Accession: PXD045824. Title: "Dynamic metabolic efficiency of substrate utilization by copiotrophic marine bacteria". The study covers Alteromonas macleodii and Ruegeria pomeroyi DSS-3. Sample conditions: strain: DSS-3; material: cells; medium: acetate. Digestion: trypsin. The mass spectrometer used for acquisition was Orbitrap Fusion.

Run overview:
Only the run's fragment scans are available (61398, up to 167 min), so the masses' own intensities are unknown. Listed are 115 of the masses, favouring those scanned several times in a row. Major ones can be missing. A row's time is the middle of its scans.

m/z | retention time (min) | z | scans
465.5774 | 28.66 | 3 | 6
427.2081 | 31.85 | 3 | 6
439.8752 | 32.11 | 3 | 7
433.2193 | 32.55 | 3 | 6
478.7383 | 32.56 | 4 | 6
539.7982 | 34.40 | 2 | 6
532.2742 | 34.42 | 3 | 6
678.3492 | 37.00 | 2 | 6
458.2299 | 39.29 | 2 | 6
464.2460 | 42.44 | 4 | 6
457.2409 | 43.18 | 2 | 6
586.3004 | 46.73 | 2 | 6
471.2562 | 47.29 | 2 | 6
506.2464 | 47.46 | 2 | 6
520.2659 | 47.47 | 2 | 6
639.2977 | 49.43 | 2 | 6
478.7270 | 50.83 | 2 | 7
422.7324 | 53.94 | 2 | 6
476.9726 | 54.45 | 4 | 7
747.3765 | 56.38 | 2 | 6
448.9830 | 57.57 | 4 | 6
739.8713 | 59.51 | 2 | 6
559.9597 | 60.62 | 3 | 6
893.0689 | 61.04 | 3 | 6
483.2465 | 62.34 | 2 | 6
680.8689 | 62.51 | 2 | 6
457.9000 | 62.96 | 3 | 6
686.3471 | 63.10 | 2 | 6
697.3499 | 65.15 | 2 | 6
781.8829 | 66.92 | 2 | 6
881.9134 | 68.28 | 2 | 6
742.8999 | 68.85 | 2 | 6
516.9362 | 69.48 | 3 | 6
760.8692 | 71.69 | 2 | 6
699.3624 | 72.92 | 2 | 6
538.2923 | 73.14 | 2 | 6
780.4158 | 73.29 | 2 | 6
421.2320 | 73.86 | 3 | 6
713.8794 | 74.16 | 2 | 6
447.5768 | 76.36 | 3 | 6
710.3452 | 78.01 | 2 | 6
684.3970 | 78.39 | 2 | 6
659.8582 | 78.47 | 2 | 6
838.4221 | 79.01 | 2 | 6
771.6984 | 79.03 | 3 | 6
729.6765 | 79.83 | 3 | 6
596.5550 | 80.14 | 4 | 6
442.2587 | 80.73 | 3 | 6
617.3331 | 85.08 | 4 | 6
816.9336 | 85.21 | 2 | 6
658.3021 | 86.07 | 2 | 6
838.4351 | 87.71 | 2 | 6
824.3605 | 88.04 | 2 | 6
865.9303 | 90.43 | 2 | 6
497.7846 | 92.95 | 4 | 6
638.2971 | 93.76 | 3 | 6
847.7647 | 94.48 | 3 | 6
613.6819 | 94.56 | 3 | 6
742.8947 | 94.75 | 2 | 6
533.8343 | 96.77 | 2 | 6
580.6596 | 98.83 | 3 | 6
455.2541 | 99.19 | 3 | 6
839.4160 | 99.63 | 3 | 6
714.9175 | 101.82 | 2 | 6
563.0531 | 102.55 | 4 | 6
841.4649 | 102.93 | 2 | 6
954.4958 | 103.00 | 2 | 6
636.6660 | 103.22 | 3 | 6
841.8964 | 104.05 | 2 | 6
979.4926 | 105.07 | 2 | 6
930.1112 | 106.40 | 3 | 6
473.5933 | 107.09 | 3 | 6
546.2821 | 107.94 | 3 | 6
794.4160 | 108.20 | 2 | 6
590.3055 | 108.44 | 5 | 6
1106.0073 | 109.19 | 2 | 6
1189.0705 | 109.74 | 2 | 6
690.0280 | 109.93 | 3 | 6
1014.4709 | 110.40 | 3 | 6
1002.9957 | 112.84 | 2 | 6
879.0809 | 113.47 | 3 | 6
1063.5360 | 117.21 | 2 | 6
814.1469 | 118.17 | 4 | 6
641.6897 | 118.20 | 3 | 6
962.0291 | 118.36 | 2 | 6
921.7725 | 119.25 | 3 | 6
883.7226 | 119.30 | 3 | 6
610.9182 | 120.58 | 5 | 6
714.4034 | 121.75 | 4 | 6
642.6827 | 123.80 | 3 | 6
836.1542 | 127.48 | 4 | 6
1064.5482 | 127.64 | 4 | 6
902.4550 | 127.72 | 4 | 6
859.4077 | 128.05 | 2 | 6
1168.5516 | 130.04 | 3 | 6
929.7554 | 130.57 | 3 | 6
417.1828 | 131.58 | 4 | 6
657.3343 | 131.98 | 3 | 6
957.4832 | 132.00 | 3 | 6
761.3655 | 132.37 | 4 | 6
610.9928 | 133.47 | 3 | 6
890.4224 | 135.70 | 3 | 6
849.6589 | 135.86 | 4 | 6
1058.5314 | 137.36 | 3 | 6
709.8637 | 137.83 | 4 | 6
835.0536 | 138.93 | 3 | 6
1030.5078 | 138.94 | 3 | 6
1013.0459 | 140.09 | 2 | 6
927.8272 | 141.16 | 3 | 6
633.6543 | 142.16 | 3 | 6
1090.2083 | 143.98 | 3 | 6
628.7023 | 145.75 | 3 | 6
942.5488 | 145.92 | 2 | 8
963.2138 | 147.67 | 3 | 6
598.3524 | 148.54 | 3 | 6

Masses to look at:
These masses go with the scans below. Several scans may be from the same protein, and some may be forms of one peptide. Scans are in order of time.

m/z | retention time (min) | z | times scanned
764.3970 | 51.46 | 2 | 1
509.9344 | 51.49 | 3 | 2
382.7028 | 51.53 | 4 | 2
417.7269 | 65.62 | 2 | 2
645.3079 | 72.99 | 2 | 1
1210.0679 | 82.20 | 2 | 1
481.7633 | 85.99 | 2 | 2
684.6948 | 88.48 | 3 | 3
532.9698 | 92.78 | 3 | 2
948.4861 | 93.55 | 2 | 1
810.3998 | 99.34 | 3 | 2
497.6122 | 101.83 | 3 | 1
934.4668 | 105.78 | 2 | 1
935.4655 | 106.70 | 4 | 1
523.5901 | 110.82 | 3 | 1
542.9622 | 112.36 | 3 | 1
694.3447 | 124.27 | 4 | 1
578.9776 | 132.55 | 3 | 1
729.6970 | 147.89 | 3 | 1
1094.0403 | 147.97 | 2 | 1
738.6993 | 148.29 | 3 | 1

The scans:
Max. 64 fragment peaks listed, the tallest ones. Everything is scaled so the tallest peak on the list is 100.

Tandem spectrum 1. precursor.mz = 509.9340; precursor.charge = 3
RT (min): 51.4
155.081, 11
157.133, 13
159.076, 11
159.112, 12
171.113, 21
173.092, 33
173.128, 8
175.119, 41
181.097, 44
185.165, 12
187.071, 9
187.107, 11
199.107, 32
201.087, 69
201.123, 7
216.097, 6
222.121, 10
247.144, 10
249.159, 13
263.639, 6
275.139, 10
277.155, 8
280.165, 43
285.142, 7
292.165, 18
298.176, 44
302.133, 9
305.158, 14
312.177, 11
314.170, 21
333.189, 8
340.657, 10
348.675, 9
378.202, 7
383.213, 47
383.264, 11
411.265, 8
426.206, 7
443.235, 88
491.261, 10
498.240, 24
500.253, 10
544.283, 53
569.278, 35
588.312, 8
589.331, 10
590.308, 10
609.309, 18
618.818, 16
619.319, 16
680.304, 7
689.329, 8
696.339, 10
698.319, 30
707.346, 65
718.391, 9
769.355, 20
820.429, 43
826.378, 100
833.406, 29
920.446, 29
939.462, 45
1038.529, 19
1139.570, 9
Rank 1: YKPTVIGAEADAHR
How sure: very strong
Interpreted peaks: 175.12 y1, 275.14 b2-NH3, 280.17 int. PTV-H2O, 285.14 y5 2+, 292.17 b2, 298.18 int. PTV, 312.18 y2, 340.66 y6-H2O 2+, 383.21 y3, 498.24 y4, 569.28 y5, 589.33 b5, 618.82 y12 2+, 619.32 y12 2+ isotope, 680.30 y6-H2O, 698.32 y6, 769.36 y7, 826.38 y8, 939.46 y9, 1038.53 y10, 1139.57 y11
Looks chimeric with: AELYTPGGGR, 2+, precursor 510.76. Ions: 201.09 b2, 314.17 b3, 443.24 y5, 544.28 y6, 707.35 y7, 820.43 y8

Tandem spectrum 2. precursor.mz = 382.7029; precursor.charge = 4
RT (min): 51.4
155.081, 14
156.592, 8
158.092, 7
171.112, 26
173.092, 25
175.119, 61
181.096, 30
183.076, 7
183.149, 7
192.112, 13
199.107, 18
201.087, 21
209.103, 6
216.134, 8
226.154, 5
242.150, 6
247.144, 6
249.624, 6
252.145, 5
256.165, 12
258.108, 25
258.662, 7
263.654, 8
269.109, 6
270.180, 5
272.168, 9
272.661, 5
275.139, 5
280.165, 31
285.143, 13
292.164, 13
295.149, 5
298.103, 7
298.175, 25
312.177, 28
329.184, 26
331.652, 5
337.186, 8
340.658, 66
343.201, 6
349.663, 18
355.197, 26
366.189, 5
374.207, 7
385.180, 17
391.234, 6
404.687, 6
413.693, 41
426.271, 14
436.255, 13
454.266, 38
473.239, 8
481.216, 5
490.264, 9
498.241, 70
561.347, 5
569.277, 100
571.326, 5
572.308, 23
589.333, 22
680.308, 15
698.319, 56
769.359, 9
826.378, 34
The same neutral mass as scan 1, in a different charge state and at about the same time. The peaks in common include scan 1's y1, y2, y4, y5, y5 2+, y6, y7 and y8.
Rank 1: YKPTVIGAEADAHR
How sure: very strong
Interpreted peaks: 156.59 y2 2+, 158.09 y1-NH3, 171.11 int. IG, 173.09 int. AE-CO, 175.12 y1, 181.10 int. PT-H2O, 183.08 int. AE-H2O, 192.11 y3 2+, 199.11 int. PT, 201.09 int. AE, 209.10 int. AH, 226.15 int. KP, 242.15 int. IGA, 249.62 y4 2+, 258.11 int. GAE, 270.18 int. VIG, 275.14 b2-NH3, 280.17 int. PTV-H2O, 285.14 y5 2+, 292.16 b2, 295.15 y2-NH3, 298.18 int. PTV, 312.18 y2, 340.66 y6-H2O 2+, 343.20 b6-NH3 2+, 349.66 y6 2+, 366.19 y3-NH3, 385.18 y7 2+, 404.69 y8-H2O 2+, 413.69 y8 2+, 426.27 int. KPTV, 473.24 b4-NH3, 481.22 y4-NH3, 490.26 b4, 498.24 y4, 569.28 y5, 571.33 b5-H2O, 572.31 b5-NH3, 589.33 b5, 680.31 y6-H2O, 698.32 y6, 769.36 y7, 826.38 y8

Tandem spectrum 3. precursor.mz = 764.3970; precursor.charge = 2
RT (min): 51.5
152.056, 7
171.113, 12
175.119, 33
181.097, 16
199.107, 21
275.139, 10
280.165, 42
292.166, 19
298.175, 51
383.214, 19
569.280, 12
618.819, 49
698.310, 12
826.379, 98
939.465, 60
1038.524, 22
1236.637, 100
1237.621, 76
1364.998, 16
Same neutral mass as scan 1, at another charge and at about the same time. Recurring here: that scan's b2, y1, y3, y5, y8, y9, y10 and y12 2+.
Rank 1: YKPTVIGAEADAHR
How sure: very strong
Interpreted peaks: 171.11 int. IG, 175.12 y1, 181.10 int. PT-H2O, 199.11 int. PT, 275.14 b2-NH3, 280.17 int. PTV-H2O, 292.17 b2, 298.18 int. PTV, 383.21 y3, 569.28 y5, 618.82 y12 2+, 826.38 y8, 939.47 y9, 1038.52 y10, 1236.64 y12

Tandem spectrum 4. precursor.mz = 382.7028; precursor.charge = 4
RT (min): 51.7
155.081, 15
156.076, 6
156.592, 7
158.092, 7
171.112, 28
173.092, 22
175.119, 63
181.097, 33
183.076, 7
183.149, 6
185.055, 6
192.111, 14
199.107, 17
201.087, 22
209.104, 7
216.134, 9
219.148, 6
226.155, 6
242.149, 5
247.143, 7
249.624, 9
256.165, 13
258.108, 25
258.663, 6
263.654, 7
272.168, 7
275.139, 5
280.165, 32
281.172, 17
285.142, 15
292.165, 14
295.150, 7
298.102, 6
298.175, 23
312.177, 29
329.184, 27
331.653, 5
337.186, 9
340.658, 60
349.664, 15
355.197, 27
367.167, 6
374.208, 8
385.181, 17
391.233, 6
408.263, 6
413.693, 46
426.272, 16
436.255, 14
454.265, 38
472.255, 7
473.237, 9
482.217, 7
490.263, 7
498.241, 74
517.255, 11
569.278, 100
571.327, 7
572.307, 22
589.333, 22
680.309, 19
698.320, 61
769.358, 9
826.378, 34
Same precursor as scan 2 and at about the same time. Shared peaks include scan 2's y5, y5 2+, y6, y6 2+, y7, y7 2+, y8 and y8 2+.
Rank 1: YKPTVIGAEADAHR
How sure: very strong
Interpreted peaks: 156.59 y2 2+, 158.09 y1-NH3, 171.11 int. IG, 173.09 int. AE-CO, 175.12 y1, 181.10 int. PT-H2O, 183.08 int. AE-H2O, 192.11 y3 2+, 199.11 int. PT, 201.09 int. AE, 209.10 int. AH, 226.16 int. KP, 242.15 int. IGA, 249.62 y4 2+, 258.11 int. GAE, 275.14 b2-NH3, 280.17 int. PTV-H2O, 285.14 y5 2+, 292.17 b2, 295.15 y2-NH3, 298.18 int. PTV, 312.18 y2, 340.66 y6-H2O 2+, 349.66 y6 2+, 385.18 y7 2+, 413.69 y8 2+, 426.27 int. KPTV, 472.26 b4-H2O, 473.24 b4-NH3, 490.26 b4, 498.24 y4, 569.28 y5, 571.33 b5-H2O, 572.31 b5-NH3, 589.33 b5, 680.31 y6-H2O, 698.32 y6, 769.36 y7, 826.38 y8

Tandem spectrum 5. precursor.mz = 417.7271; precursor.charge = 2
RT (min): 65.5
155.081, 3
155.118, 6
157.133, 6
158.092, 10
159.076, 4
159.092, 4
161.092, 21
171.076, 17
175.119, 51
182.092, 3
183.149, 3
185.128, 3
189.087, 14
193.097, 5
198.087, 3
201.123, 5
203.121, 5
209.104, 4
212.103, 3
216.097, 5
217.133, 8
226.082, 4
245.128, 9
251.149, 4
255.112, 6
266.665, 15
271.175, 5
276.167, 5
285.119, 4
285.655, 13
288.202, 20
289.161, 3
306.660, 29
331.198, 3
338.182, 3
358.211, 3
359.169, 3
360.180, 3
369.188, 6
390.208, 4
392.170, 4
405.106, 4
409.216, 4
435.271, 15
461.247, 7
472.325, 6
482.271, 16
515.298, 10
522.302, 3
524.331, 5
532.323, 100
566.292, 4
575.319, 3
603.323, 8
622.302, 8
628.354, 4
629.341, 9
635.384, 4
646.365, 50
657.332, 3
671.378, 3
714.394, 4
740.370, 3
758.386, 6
Rank 1: STNPFLR
How sure: very strong
Interpreted peaks: 158.09 y1-NH3, 161.09 a2, 171.08 b2-H2O, 175.12 y1, 189.09 b2, 198.09 int. TN-H2O, 212.10 int. NP, 216.10 int. TN, 217.13 int. PF-CO, 245.13 int. PF, 266.67 y4 2+, 271.18 y2-NH3, 285.12 b3-H2O, 288.20 y2, 358.21 int. PFL, 359.17 int. NPF, 409.22 parent-NH3 2+, 435.27 y3, 515.30 y4-NH3, 532.32 y4, 629.34 y5-NH3, 646.37 y5
Looks chimeric with: RPDLPPIATGGR, 3+, precursor 417.24. Ions: 289.16 y3, 369.19 b3, 390.21 y4, 461.25 y5, 482.27 b4, 671.38 y7

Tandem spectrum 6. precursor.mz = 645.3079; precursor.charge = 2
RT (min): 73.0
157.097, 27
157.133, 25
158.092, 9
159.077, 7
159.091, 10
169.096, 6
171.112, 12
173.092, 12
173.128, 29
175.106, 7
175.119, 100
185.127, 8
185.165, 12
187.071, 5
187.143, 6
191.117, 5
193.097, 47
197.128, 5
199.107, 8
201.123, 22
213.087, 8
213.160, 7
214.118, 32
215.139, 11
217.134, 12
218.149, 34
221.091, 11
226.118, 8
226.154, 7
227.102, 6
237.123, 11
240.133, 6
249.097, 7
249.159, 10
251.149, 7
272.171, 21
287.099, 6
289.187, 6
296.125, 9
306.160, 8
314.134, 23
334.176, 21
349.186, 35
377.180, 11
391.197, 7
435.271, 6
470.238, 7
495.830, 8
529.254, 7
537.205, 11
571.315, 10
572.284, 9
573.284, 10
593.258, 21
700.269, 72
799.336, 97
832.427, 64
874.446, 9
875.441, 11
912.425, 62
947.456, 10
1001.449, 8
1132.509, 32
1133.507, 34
Rank 1: GVGYIVYC[Carbamidomethyl]SDR selected as M+1
How sure: very strong
Interpreted peaks: 157.10 b2, 158.09 y1-NH3, 175.12 y1, 214.12 b3, 334.18 int. GYI, 349.19 a4, 377.18 b4, 537.21 y4, 700.27 y5, 799.34 y6, 912.43 b8, 1132.51 y9, 1133.51 y9 isotope

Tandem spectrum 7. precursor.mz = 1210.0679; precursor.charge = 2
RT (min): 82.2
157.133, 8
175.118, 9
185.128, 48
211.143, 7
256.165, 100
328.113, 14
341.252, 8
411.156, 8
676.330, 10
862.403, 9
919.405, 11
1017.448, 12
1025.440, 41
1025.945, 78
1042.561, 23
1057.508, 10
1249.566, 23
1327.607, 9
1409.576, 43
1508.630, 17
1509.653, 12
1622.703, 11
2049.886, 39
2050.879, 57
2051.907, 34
Rank 1: LAALPDDTLVC[Carbamidomethyl]SGHEYTQSNAR selected as M+1
How sure: strong
Interpreted peaks: 157.13 a2, 175.12 y1, 185.13 b2, 211.14 int. LP, 256.17 b3, 328.11 int. PDD, 676.33 y6, 919.41 y16 2+, 1025.44 y18 2+, 1025.95 y18 2+ isotope, 1249.57 y11, 1409.58 y12, 1508.63 y13, 2049.89 y18, 2050.88 y18 isotope

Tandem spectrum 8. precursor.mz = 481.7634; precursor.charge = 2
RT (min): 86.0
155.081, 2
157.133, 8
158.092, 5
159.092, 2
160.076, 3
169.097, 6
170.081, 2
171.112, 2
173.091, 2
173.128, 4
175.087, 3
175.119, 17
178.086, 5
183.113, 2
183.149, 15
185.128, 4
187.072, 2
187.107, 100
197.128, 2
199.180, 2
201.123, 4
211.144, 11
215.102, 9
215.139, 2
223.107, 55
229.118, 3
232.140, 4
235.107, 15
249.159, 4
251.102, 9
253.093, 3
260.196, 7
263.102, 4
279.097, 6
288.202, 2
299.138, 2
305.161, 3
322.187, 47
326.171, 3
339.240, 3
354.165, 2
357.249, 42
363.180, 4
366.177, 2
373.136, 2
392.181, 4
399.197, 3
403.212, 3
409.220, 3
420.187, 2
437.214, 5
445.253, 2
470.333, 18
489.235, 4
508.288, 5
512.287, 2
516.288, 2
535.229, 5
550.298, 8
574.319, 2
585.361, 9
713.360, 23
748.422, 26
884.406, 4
Rank 1: DVYDLPIK
How sure: very strong
Interpreted peaks: 187.11 a2, 215.10 b2, 260.20 y2, 326.17 int. DLP, 339.24 y3-H2O, 357.25 y3, 392.18 int. YDL, 470.33 y4, 489.24 int. YDLP, 585.36 y5, 748.42 y6

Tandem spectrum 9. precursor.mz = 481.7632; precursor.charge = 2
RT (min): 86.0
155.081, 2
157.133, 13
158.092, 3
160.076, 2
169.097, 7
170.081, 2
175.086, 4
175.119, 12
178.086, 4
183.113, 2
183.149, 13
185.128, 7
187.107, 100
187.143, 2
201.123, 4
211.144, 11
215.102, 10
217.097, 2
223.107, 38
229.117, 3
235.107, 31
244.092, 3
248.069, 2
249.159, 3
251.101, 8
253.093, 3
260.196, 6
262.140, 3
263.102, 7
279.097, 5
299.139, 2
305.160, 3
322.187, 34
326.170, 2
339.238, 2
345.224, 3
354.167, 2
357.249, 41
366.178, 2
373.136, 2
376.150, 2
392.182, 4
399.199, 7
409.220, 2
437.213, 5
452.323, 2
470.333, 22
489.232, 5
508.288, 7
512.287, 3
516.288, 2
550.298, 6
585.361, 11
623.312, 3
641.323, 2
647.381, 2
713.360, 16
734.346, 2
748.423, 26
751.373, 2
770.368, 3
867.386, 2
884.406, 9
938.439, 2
Same precursor as scan 8 and at about the same time. Shared peaks include that scan's b2, y2, y3, y4, y5 and y6.
Rank 1: DVYDLPIK
How sure: very strong
Interpreted peaks: 187.11 a2, 215.10 b2, 260.20 y2, 326.17 int. DLP, 339.24 y3-H2O, 357.25 y3, 392.18 int. YDL, 452.32 y4-H2O, 470.33 y4, 489.23 int. YDLP, 585.36 y5, 748.42 y6
Looks chimeric with: DFIAINEELHDK, 3+, precursor 481.91. Ions: 262.14 y2, 263.10 b2, 399.20 y3, 641.32 y5, 770.37 y6, 884.41 y7

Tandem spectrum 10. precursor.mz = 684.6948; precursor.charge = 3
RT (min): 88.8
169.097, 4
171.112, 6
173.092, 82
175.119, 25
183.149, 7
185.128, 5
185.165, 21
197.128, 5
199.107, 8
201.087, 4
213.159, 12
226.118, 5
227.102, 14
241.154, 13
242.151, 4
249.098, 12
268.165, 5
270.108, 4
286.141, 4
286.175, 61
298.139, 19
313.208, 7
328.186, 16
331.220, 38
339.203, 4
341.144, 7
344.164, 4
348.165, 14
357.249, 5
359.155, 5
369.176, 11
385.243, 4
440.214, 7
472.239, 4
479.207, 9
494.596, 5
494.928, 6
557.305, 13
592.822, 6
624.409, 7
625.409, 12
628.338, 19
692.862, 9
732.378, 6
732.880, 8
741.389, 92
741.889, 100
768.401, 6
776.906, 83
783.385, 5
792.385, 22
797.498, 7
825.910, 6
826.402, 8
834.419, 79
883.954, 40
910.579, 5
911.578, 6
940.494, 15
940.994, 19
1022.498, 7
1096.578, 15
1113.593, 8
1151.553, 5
Rank 1: TALVDAPEAAPIQSELDRR
How sure: very strong
Interpreted peaks: 169.10 int. AP, 173.09 b2, 175.12 y1, 185.13 int. AL, 185.17 int. LV-CO, 199.11 int. PE-CO, 201.09 int. EA, 213.16 int. LV, 227.10 int. PE, 242.15 int. IQ, 268.17 b3-H2O, 286.14 int. VDA, 286.18 b3, 298.14 int. APE, 313.21 y2-H2O, 328.19 int. LVD, 331.22 y2, 339.20 int. PIQ, 357.25 a4, 369.18 int. APEA, 385.24 b4, 557.31 y9 2+, 592.82 y10 2+, 628.34 y11 2+, 692.86 y12 2+, 732.38 y13-H2O 2+, 732.88 y13-NH3 2+, 741.39 y13 2+, 741.89 y13 2+ isotope, 776.91 y14 2+, 825.91 y15-NH3 2+, 834.42 y15 2+, 883.95 y16 2+, 940.49 y17 2+, 940.99 y17 2+ isotope, 1096.58 y9-NH3, 1113.59 y9

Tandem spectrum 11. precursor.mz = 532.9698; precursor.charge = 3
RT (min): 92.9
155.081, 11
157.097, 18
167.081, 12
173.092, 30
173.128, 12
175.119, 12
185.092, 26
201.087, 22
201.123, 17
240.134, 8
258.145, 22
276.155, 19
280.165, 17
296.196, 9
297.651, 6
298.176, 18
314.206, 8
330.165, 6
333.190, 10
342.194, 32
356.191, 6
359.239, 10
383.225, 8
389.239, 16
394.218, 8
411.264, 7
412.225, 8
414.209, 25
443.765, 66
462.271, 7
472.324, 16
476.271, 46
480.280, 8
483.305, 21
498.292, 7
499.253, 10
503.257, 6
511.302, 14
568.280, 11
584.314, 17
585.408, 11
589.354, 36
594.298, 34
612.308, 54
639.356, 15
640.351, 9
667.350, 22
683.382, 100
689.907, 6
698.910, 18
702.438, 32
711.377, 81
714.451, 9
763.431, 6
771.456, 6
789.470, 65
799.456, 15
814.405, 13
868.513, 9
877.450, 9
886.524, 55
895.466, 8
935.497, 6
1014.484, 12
Rank 1: AEGRPTVPSLLSLEK
How sure: very strong
Interpreted peaks: 157.10 int. PS-CO, 167.08 int. PS-H2O, 173.09 a2, 173.13 int. TV-CO, 185.09 int. PS, 201.09 b2, 201.12 int. TV, 258.15 y2-H2O, 276.16 y2, 280.17 int. PTV-H2O, 296.20 int. SLL-H2O, 297.65 b6-H2O 2+, 298.18 int. PTV, 314.21 int. SLL, 330.17 int. SLE, 356.19 b7 2+, 389.24 y3, 414.21 b4, 443.77 y8 2+, 476.27 y4, 498.29 int. PSLLS, 584.31 a6, 589.35 y5, 594.30 b6-H2O, 612.31 b6, 683.38 a7, 689.91 y13-H2O 2+, 698.91 y13 2+, 702.44 y6, 711.38 b7, 763.43 y14 2+, 771.46 y7-H2O, 789.47 y7, 868.51 y8-H2O, 877.45 b9-H2O, 886.52 y8, 895.47 b9
Looks chimeric with: RVNELSDAEILAIR, 3+, precursor 533.63. Ions: 175.12 y1, 359.24 y3, 472.32 y4, 585.41 y5, 714.45 y6, 814.41 b7, 1014.48 b9

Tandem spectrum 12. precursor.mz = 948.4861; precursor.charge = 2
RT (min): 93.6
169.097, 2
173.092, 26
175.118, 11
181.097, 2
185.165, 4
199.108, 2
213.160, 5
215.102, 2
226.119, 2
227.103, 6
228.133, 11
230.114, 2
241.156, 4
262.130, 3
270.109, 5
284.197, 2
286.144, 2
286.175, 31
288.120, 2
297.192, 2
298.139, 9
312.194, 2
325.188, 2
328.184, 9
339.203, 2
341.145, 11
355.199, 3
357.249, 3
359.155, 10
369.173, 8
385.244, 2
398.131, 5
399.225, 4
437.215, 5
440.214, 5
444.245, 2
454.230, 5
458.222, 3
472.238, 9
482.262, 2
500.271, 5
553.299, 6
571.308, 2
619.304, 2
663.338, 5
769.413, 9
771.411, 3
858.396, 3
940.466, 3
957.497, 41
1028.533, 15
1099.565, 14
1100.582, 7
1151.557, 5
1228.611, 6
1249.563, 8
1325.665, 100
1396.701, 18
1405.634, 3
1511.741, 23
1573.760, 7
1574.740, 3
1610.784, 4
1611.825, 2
Compared with scan 10, this peptide measures about 156.10 Da lighter. Shared peaks include scan 10's b2, b3, b4 and y1. Moved by the same mass, divided by the ion's charge: scan 10's y9 to 957.50 (y8 here), y13 2+ to 663.34 (y12 2+ here).
Rank 1: TALVDAPEAAPIQSELDR
How sure: very strong
Interpreted peaks: 169.10 int. AP, 173.09 b2, 175.12 y1, 185.17 int. LV-CO, 199.11 int. PE-CO, 213.16 int. LV, 215.10 int. VD, 227.10 int. PE, 284.20 int. ALV, 286.18 b3, 298.14 int. APE, 328.18 int. LVD, 339.20 int. PIQ, 357.25 a4, 369.17 int. APEA, 385.24 b4, 399.23 int. ALVD, 458.22 int. IQSE, 482.26 b5-H2O, 500.27 b5, 553.30 b6-H2O, 571.31 b6, 619.30 y5, 663.34 y12 2+, 940.47 y8-NH3, 957.50 y8, 1028.53 y9, 1099.57 y10, 1228.61 y11, 1325.67 y12, 1396.70 y13, 1511.74 y14, 1610.78 y15

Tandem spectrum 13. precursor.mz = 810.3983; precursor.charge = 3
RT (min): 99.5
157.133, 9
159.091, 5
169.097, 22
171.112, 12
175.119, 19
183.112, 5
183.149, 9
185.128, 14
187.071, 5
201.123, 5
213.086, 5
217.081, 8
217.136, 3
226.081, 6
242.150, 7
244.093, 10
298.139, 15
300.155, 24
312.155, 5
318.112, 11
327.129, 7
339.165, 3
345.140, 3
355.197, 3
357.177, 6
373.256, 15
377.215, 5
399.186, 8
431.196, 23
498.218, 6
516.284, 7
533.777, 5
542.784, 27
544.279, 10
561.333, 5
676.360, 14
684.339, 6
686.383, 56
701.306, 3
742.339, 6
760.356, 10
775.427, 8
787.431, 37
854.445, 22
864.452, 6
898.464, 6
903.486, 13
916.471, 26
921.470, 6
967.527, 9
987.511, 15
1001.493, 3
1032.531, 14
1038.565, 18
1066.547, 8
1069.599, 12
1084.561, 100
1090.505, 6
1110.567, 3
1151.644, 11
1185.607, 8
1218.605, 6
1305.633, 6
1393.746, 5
Rank 1: LGEMISEIQNETPAETPTDVVR
How sure: very strong
Interpreted peaks: 169.10 int. PA, 171.11 b2, 175.12 y1, 183.11 int. IS-H2O, 187.07 int. GE, 201.12 int. IS, 217.08 int. SE, 226.08 int. NE-H2O, 242.15 int. IQ, 244.09 int. NE, 298.14 int. PAE, 300.16 b3, 318.11 int. GEM, 327.13 int. NET-H2O, 345.14 int. NET, 373.26 y3, 399.19 int. ETPA, 431.20 b4, 516.28 a5, 533.78 y10-H2O 2+, 542.78 y10 2+, 544.28 b5, 686.38 y6, 742.34 b7-H2O, 760.36 b7, 787.43 y7, 898.46 y8-H2O, 916.47 y8, 987.51 y9, 1001.49 b9, 1066.55 y10-H2O, 1084.56 y10, 1185.61 y11

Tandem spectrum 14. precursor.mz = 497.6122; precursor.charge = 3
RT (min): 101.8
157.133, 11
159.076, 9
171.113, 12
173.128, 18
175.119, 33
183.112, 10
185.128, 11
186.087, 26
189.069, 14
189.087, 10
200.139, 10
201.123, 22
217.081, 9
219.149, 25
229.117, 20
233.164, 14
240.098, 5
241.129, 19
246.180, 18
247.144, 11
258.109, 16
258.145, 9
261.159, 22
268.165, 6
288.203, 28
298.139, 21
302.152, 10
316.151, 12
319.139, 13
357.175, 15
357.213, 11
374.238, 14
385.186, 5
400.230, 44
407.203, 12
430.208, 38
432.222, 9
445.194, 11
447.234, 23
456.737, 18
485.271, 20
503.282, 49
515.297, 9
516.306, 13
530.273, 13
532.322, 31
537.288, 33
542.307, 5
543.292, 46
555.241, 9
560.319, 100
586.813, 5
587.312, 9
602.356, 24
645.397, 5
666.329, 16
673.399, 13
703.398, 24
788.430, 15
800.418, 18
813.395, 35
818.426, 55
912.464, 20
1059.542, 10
Rank 1: KGFNLIDTVEQVK
How sure: very strong
Interpreted peaks: 246.18 y2, 298.14 int. DTV-H2O, 316.15 int. DTV, 319.14 int. GFN, 357.18 int. VEQ, 357.21 y3-NH3, 374.24 y3, 430.21 b4-NH3, 432.22 int. GFNL, 445.19 int. DTVE, 447.23 b4, 485.27 y4-H2O, 503.28 y4, 532.32 a5, 542.31 b5-H2O, 543.29 b5-NH3, 560.32 b5, 602.36 y5, 673.40 b6, 703.40 y6, 788.43 b7, 800.42 y7-H2O, 818.43 y7

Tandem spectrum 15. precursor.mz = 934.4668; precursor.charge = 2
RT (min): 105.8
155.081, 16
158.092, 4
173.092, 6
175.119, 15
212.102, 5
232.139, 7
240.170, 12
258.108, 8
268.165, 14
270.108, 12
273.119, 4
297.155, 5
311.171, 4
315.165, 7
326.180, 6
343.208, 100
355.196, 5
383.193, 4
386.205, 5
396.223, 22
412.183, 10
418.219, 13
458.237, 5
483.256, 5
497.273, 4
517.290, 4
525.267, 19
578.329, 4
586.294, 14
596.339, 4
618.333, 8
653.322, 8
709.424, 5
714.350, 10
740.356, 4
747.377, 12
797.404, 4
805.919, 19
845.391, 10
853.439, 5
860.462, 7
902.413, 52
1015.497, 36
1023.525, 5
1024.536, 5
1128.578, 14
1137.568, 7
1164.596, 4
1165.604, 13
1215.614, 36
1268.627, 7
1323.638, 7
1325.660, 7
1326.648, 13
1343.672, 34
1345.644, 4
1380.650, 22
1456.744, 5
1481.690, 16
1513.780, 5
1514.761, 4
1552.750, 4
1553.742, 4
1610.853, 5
Rank 1: AADPGIQSLLGMQGADPAR
How sure: very strong
Interpreted peaks: 155.08 int. PG, 158.09 y1-NH3, 175.12 y1, 258.11 b3, 268.17 int. PGI, 270.11 int. DPG, 326.18 y3-NH3, 343.21 y3, 383.19 int. DPGI, 386.21 int. GIQS, 396.22 int. PGIQ, 412.18 b5, 458.24 y4, 483.26 int. PGIQS, 497.27 a6, 525.27 b6, 586.29 y6, 596.34 int. PGIQSL, 653.32 b7, 714.35 y7, 740.36 b8, 797.40 y16-NH3 2+, 805.92 y16 2+, 845.39 y8, 853.44 b9, 902.41 y9, 1015.50 y10, 1128.58 y11, 1137.57 b12-NH3, 1215.61 y12, 1325.66 y13-H2O, 1326.65 y13-NH3, 1343.67 y13, 1456.74 y14, 1513.78 y15

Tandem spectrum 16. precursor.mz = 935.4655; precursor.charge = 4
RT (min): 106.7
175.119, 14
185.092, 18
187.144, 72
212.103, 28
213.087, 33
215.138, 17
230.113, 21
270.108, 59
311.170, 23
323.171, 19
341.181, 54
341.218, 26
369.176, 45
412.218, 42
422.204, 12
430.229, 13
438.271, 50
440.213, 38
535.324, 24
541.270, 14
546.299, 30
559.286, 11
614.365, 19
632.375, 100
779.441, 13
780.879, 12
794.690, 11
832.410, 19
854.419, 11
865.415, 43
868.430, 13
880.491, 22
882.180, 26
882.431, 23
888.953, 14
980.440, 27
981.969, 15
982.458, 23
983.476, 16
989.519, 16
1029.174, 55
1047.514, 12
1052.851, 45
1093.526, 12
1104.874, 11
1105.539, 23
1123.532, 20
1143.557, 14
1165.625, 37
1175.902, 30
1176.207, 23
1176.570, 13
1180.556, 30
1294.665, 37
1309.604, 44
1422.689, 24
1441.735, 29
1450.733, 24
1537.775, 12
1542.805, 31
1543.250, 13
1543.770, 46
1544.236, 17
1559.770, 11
Rank 1: TLPDGVAPTGEVVTRPADGAQFHIESLDGFDSAAAAR
How sure: strong
Interpreted peaks: 175.12 y1, 187.14 a2, 215.14 b2, 270.11 int. PDG, 369.18 int. PDGV, 440.21 int. PDGVA, 546.30 y6, 865.42 y9, 888.95 b18 2+, 980.44 y10, 981.97 y19 2+, 1029.17 y30 3+, 1052.85 y31 3+, 1093.53 y11, 1104.87 y33 3+, 1123.53 y22 2+, 1180.56 y12, 1309.60 y13, 1422.69 y14, 1543.25 y30 2+
Looks chimeric with: GATVTFEGDITFPPPPPK, 2+, precursor 935.98. Ions: 230.11 b3, 341.22 y3, 430.23 b5, 438.27 y4, 535.32 y5, 632.38 y6, 779.44 y7, 880.49 y8, 1165.63 y11, 1294.67 y12, 1441.74 y13

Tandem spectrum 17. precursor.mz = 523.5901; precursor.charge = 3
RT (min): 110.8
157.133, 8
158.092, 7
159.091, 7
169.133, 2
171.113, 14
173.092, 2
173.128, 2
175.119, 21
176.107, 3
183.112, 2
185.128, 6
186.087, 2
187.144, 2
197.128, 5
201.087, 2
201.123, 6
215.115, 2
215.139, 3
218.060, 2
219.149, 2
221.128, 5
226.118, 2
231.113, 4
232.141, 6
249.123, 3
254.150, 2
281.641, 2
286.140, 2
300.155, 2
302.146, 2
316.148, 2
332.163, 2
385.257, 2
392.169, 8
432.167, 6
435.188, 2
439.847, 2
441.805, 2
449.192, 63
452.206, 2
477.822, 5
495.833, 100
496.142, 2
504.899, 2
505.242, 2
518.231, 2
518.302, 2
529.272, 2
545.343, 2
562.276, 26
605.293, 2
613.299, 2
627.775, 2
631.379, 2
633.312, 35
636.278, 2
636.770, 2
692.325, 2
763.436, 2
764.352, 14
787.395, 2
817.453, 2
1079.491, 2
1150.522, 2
Rank 1: AVFTADSLMALGC[Carbamidomethyl]GR
How sure: very strong
Interpreted peaks: 157.13 int. AL-CO, 158.09 y1-NH3, 171.11 b2, 173.09 int. TA, 173.13 int. SL-CO, 175.12 y1, 183.11 int. SL-H2O, 185.13 int. AL, 201.12 int. SL, 215.12 y2-NH3, 218.06 int. GC[Carbamidomethyl], 221.13 int. FT-CO, 231.11 int. FT-H2O, 232.14 y2, 249.12 int. FT, 281.64 y5 2+, 316.15 int. DSL, 332.16 int. SLM, 392.17 y3, 432.17 y4-NH3, 435.19 int. FTAD, 449.19 y4, 562.28 y5, 605.29 b6, 633.31 y6, 692.33 b7, 764.35 y7, 787.40 b8-H2O, 1079.49 y10, 1150.52 y11

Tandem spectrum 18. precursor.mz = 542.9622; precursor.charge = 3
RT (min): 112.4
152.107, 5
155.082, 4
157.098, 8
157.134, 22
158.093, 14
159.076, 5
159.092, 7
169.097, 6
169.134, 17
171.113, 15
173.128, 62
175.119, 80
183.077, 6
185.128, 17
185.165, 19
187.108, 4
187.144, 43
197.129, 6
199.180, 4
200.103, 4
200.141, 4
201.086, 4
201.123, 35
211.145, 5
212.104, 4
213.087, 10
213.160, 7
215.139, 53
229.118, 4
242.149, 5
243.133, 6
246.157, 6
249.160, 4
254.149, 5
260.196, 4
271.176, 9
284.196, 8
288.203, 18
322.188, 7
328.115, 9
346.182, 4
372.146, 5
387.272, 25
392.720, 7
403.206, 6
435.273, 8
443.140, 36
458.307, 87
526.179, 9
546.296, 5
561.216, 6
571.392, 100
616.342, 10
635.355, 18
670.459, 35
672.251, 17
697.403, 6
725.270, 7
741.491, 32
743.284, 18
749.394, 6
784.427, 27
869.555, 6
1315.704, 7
Rank 1: LTPDDDTQAVLAVLR
How sure: very strong
Interpreted peaks: 157.13 int. LA-CO, 158.09 y1-NH3, 171.11 int. AV, 175.12 y1, 185.13 int. LA, 185.17 int. VL-CO, 187.14 a2, 197.13 b2-H2O, 200.10 int. QA, 213.09 int. PD, 213.16 int. VL, 215.14 b2, 271.18 y2-NH3, 284.20 a3, 288.20 y2, 328.12 int. PDD, 387.27 y3, 443.14 int. PDDD, 458.31 y4, 571.39 y5, 670.46 y6, 672.25 int. PDDDTQ, 741.49 y7, 869.56 y8

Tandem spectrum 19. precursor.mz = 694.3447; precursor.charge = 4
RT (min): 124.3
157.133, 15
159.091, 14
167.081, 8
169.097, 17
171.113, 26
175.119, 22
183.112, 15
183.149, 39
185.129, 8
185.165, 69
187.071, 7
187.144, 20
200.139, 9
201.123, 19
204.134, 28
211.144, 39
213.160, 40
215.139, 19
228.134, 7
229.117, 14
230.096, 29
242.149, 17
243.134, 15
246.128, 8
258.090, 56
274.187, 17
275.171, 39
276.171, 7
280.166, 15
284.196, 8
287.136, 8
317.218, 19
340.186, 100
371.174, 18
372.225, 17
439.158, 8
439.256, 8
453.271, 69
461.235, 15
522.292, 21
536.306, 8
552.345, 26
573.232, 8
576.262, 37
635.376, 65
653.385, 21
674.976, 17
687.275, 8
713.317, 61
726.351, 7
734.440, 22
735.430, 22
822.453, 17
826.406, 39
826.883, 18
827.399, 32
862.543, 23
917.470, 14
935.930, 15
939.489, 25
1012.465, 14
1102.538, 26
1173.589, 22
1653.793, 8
Rank 1: PLEIVTVPC[Carbamidomethyl]LSDNYAYLIHDADAGK
How sure: very strong
Interpreted peaks: 183.11 int. VT-H2O, 183.15 a2, 185.17 int. IV-CO, 187.07 int. DA, 201.12 int. VT, 204.13 y2, 211.14 b2, 213.16 int. IV, 215.14 int. LE-CO, 230.10 int. PC[Carbamidomethyl]-CO, 243.13 int. LE, 258.09 int. PC[Carbamidomethyl], 275.17 y3, 340.19 b3, 371.17 int. PC[Carbamidomethyl]L, 439.16 int. HDAD, 453.27 b4, 461.24 y5, 573.23 int. PC[Carbamidomethyl]LSD, 576.26 y6, 635.38 b6-H2O, 653.39 b6, 674.98 y18 3+, 687.28 int. PC[Carbamidomethyl]LSDN, 713.32 y7, 734.44 b7-H2O, 826.41 y8, 826.88 y15 2+, 939.49 y9, 1173.59 y11

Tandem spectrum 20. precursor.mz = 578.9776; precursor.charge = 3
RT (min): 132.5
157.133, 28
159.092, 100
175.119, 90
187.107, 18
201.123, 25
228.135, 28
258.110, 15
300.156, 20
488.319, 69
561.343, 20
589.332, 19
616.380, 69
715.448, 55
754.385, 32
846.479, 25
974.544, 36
Rank 1: FGADVATVGAMVQLVTR
How sure: strong
Interpreted peaks: 175.12 y1, 201.12 int. TV, 228.14 int. VQ, 488.32 y4, 616.38 y5, 715.45 y6, 846.48 y7, 974.54 y9

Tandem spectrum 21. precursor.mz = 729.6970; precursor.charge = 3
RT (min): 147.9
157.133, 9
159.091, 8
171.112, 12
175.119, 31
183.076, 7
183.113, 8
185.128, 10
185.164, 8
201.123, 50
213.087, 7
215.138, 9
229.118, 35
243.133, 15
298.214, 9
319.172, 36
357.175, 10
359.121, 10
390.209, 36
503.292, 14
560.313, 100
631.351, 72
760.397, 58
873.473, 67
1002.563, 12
Rank 1: DLQDDLESLDAVLEAGIAGSR
How sure: very strong
Interpreted peaks: 157.13 int. IA-CO, 171.11 int. AV, 175.12 y1, 185.13 int. IA, 201.12 a2, 215.14 int. LE-CO, 229.12 b2, 243.13 int. LE, 319.17 y3, 357.18 b3, 359.12 int. QDD, 390.21 y4, 503.29 y5, 560.31 y6, 631.35 y7, 760.40 y8, 873.47 y9

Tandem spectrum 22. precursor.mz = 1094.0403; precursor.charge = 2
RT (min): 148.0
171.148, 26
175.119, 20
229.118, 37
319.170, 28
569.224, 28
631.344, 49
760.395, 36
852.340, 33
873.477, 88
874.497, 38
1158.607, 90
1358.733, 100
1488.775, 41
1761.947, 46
The same neutral mass as scan 21, at another charge and at about the same time. Recurring here: that scan's b2, y1, y3, y7, y8 and y9.
Rank 1: DLQDDLESLDAVLEAGIAGSR
How sure: strong
Interpreted peaks: 175.12 y1, 229.12 b2, 319.17 y3, 569.22 b5-H2O, 631.34 y7, 760.40 y8, 873.48 y9, 1158.61 y12, 1358.73 y14

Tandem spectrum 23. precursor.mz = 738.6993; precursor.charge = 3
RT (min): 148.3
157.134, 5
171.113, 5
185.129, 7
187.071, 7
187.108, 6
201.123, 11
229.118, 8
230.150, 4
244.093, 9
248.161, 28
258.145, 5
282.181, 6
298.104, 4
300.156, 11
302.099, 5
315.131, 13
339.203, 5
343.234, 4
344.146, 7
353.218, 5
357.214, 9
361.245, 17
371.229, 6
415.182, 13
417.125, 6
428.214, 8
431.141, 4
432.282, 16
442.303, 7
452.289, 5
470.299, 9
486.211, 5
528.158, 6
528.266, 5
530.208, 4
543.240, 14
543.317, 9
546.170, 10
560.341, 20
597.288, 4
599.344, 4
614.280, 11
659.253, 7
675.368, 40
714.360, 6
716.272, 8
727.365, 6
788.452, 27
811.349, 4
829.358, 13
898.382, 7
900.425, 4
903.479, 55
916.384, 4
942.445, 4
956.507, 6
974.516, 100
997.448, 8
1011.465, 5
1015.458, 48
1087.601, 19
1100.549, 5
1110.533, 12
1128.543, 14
Rank 1: DLQDDLESLDAVLEAGIAGNR
How sure: weak
Interpreted peaks: 201.12 a2, 229.12 b2, 811.35 b7-H2O, 829.36 b7, 898.38 b8-H2O, 916.38 b8, 1011.47 b9-H2O
Looks chimeric with: VSIGIEDADDLIADLDQALTK, 3+, precursor 739.05. Ions: 187.11 b2, 248.16 y2, 357.21 b4, 361.25 y3, 432.28 y4, 470.30 b5, 560.34 y5, 599.34 b6, 675.37 y6, 788.45 y7, 900.43 b9, 903.48 y8, 974.52 y9, 1015.46 b10, 1087.60 y10, 1128.54 b11

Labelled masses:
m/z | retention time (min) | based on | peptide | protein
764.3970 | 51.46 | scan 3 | YKPTVIGAEADAHR | gloB
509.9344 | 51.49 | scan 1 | YKPTVIGAEADAHR | gloB
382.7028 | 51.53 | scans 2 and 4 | YKPTVIGAEADAHR | gloB
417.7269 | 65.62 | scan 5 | STNPFLR | gloB
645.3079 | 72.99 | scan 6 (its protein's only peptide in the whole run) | GVGYIVYC[Carbamidomethyl]SDR selected as M+1 | ruvA (rests on one peptide)
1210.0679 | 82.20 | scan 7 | LAALPDDTLVC[Carbamidomethyl]SGHEYTQSNAR selected as M+1 | gloB
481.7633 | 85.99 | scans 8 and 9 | DVYDLPIK | Transporter, AcrB/AcrD/AcrF family (Q5LR00)
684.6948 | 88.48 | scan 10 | TALVDAPEAAPIQSELDRR | gloB
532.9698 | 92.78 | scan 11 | AEGRPTVPSLLSLEK | gloB
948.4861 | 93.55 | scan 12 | TALVDAPEAAPIQSELDR | gloB
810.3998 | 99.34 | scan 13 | LGEMISEIQNETPAETPTDVVR | Ribbon-helix-helix protein CopG domain-containing protein (Q5LV21)
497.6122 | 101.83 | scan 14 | KGFNLIDTVEQVK | Transporter, AcrB/AcrD/AcrF family (Q5LR00)
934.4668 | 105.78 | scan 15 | AADPGIQSLLGMQGADPAR | gloB
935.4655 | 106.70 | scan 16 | TLPDGVAPTGEVVTRPADGAQFHIESLDGFDSAAAAR | Transporter, AcrB/AcrD/AcrF family (Q5LR00)
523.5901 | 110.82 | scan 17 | AVFTADSLMALGC[Carbamidomethyl]GR | gloB
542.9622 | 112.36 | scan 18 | LTPDDDTQAVLAVLR | Transporter, AcrB/AcrD/AcrF family (Q5LR00)
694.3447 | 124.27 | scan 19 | PLEIVTVPC[Carbamidomethyl]LSDNYAYLIHDADAGK | gloB
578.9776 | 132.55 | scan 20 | FGADVATVGAMVQLVTR | Transporter, AcrB/AcrD/AcrF family (Q5LR00)
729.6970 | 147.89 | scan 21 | DLQDDLESLDAVLEAGIAGSR | Transporter, AcrB/AcrD/AcrF family (Q5LR00)
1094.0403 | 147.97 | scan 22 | DLQDDLESLDAVLEAGIAGSR | Transporter, AcrB/AcrD/AcrF family (Q5LR00)
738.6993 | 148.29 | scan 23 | DLQDDLESLDAVLEAGIAGNR (only a guess) | a variant or close relative of Transporter, AcrB/AcrD/AcrF family (Q5LR00), if the peptide is right

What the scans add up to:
- Scans 1, 2, 3, 4, 5, 7, 10, 11, 12, 15, 17 and 19: 9 peptides of Hydroxyacylglutathione hydrolase (gloB, Q5LNN5). These scans cover residues 2-45, 72-85, 128-142, 158-179 and 203-243 of its 255 residues.
- Scans 8, 9, 14, 16, 18, 20, 21 and 22: 6 peptides of Transporter, AcrB/AcrD/AcrF family (SPO2332, Q5LR00). These scans cover residues 159-179, 238-245, 287-299, 824-840 and 923-974 of its 1259 residues. Scan 23 may belong here too.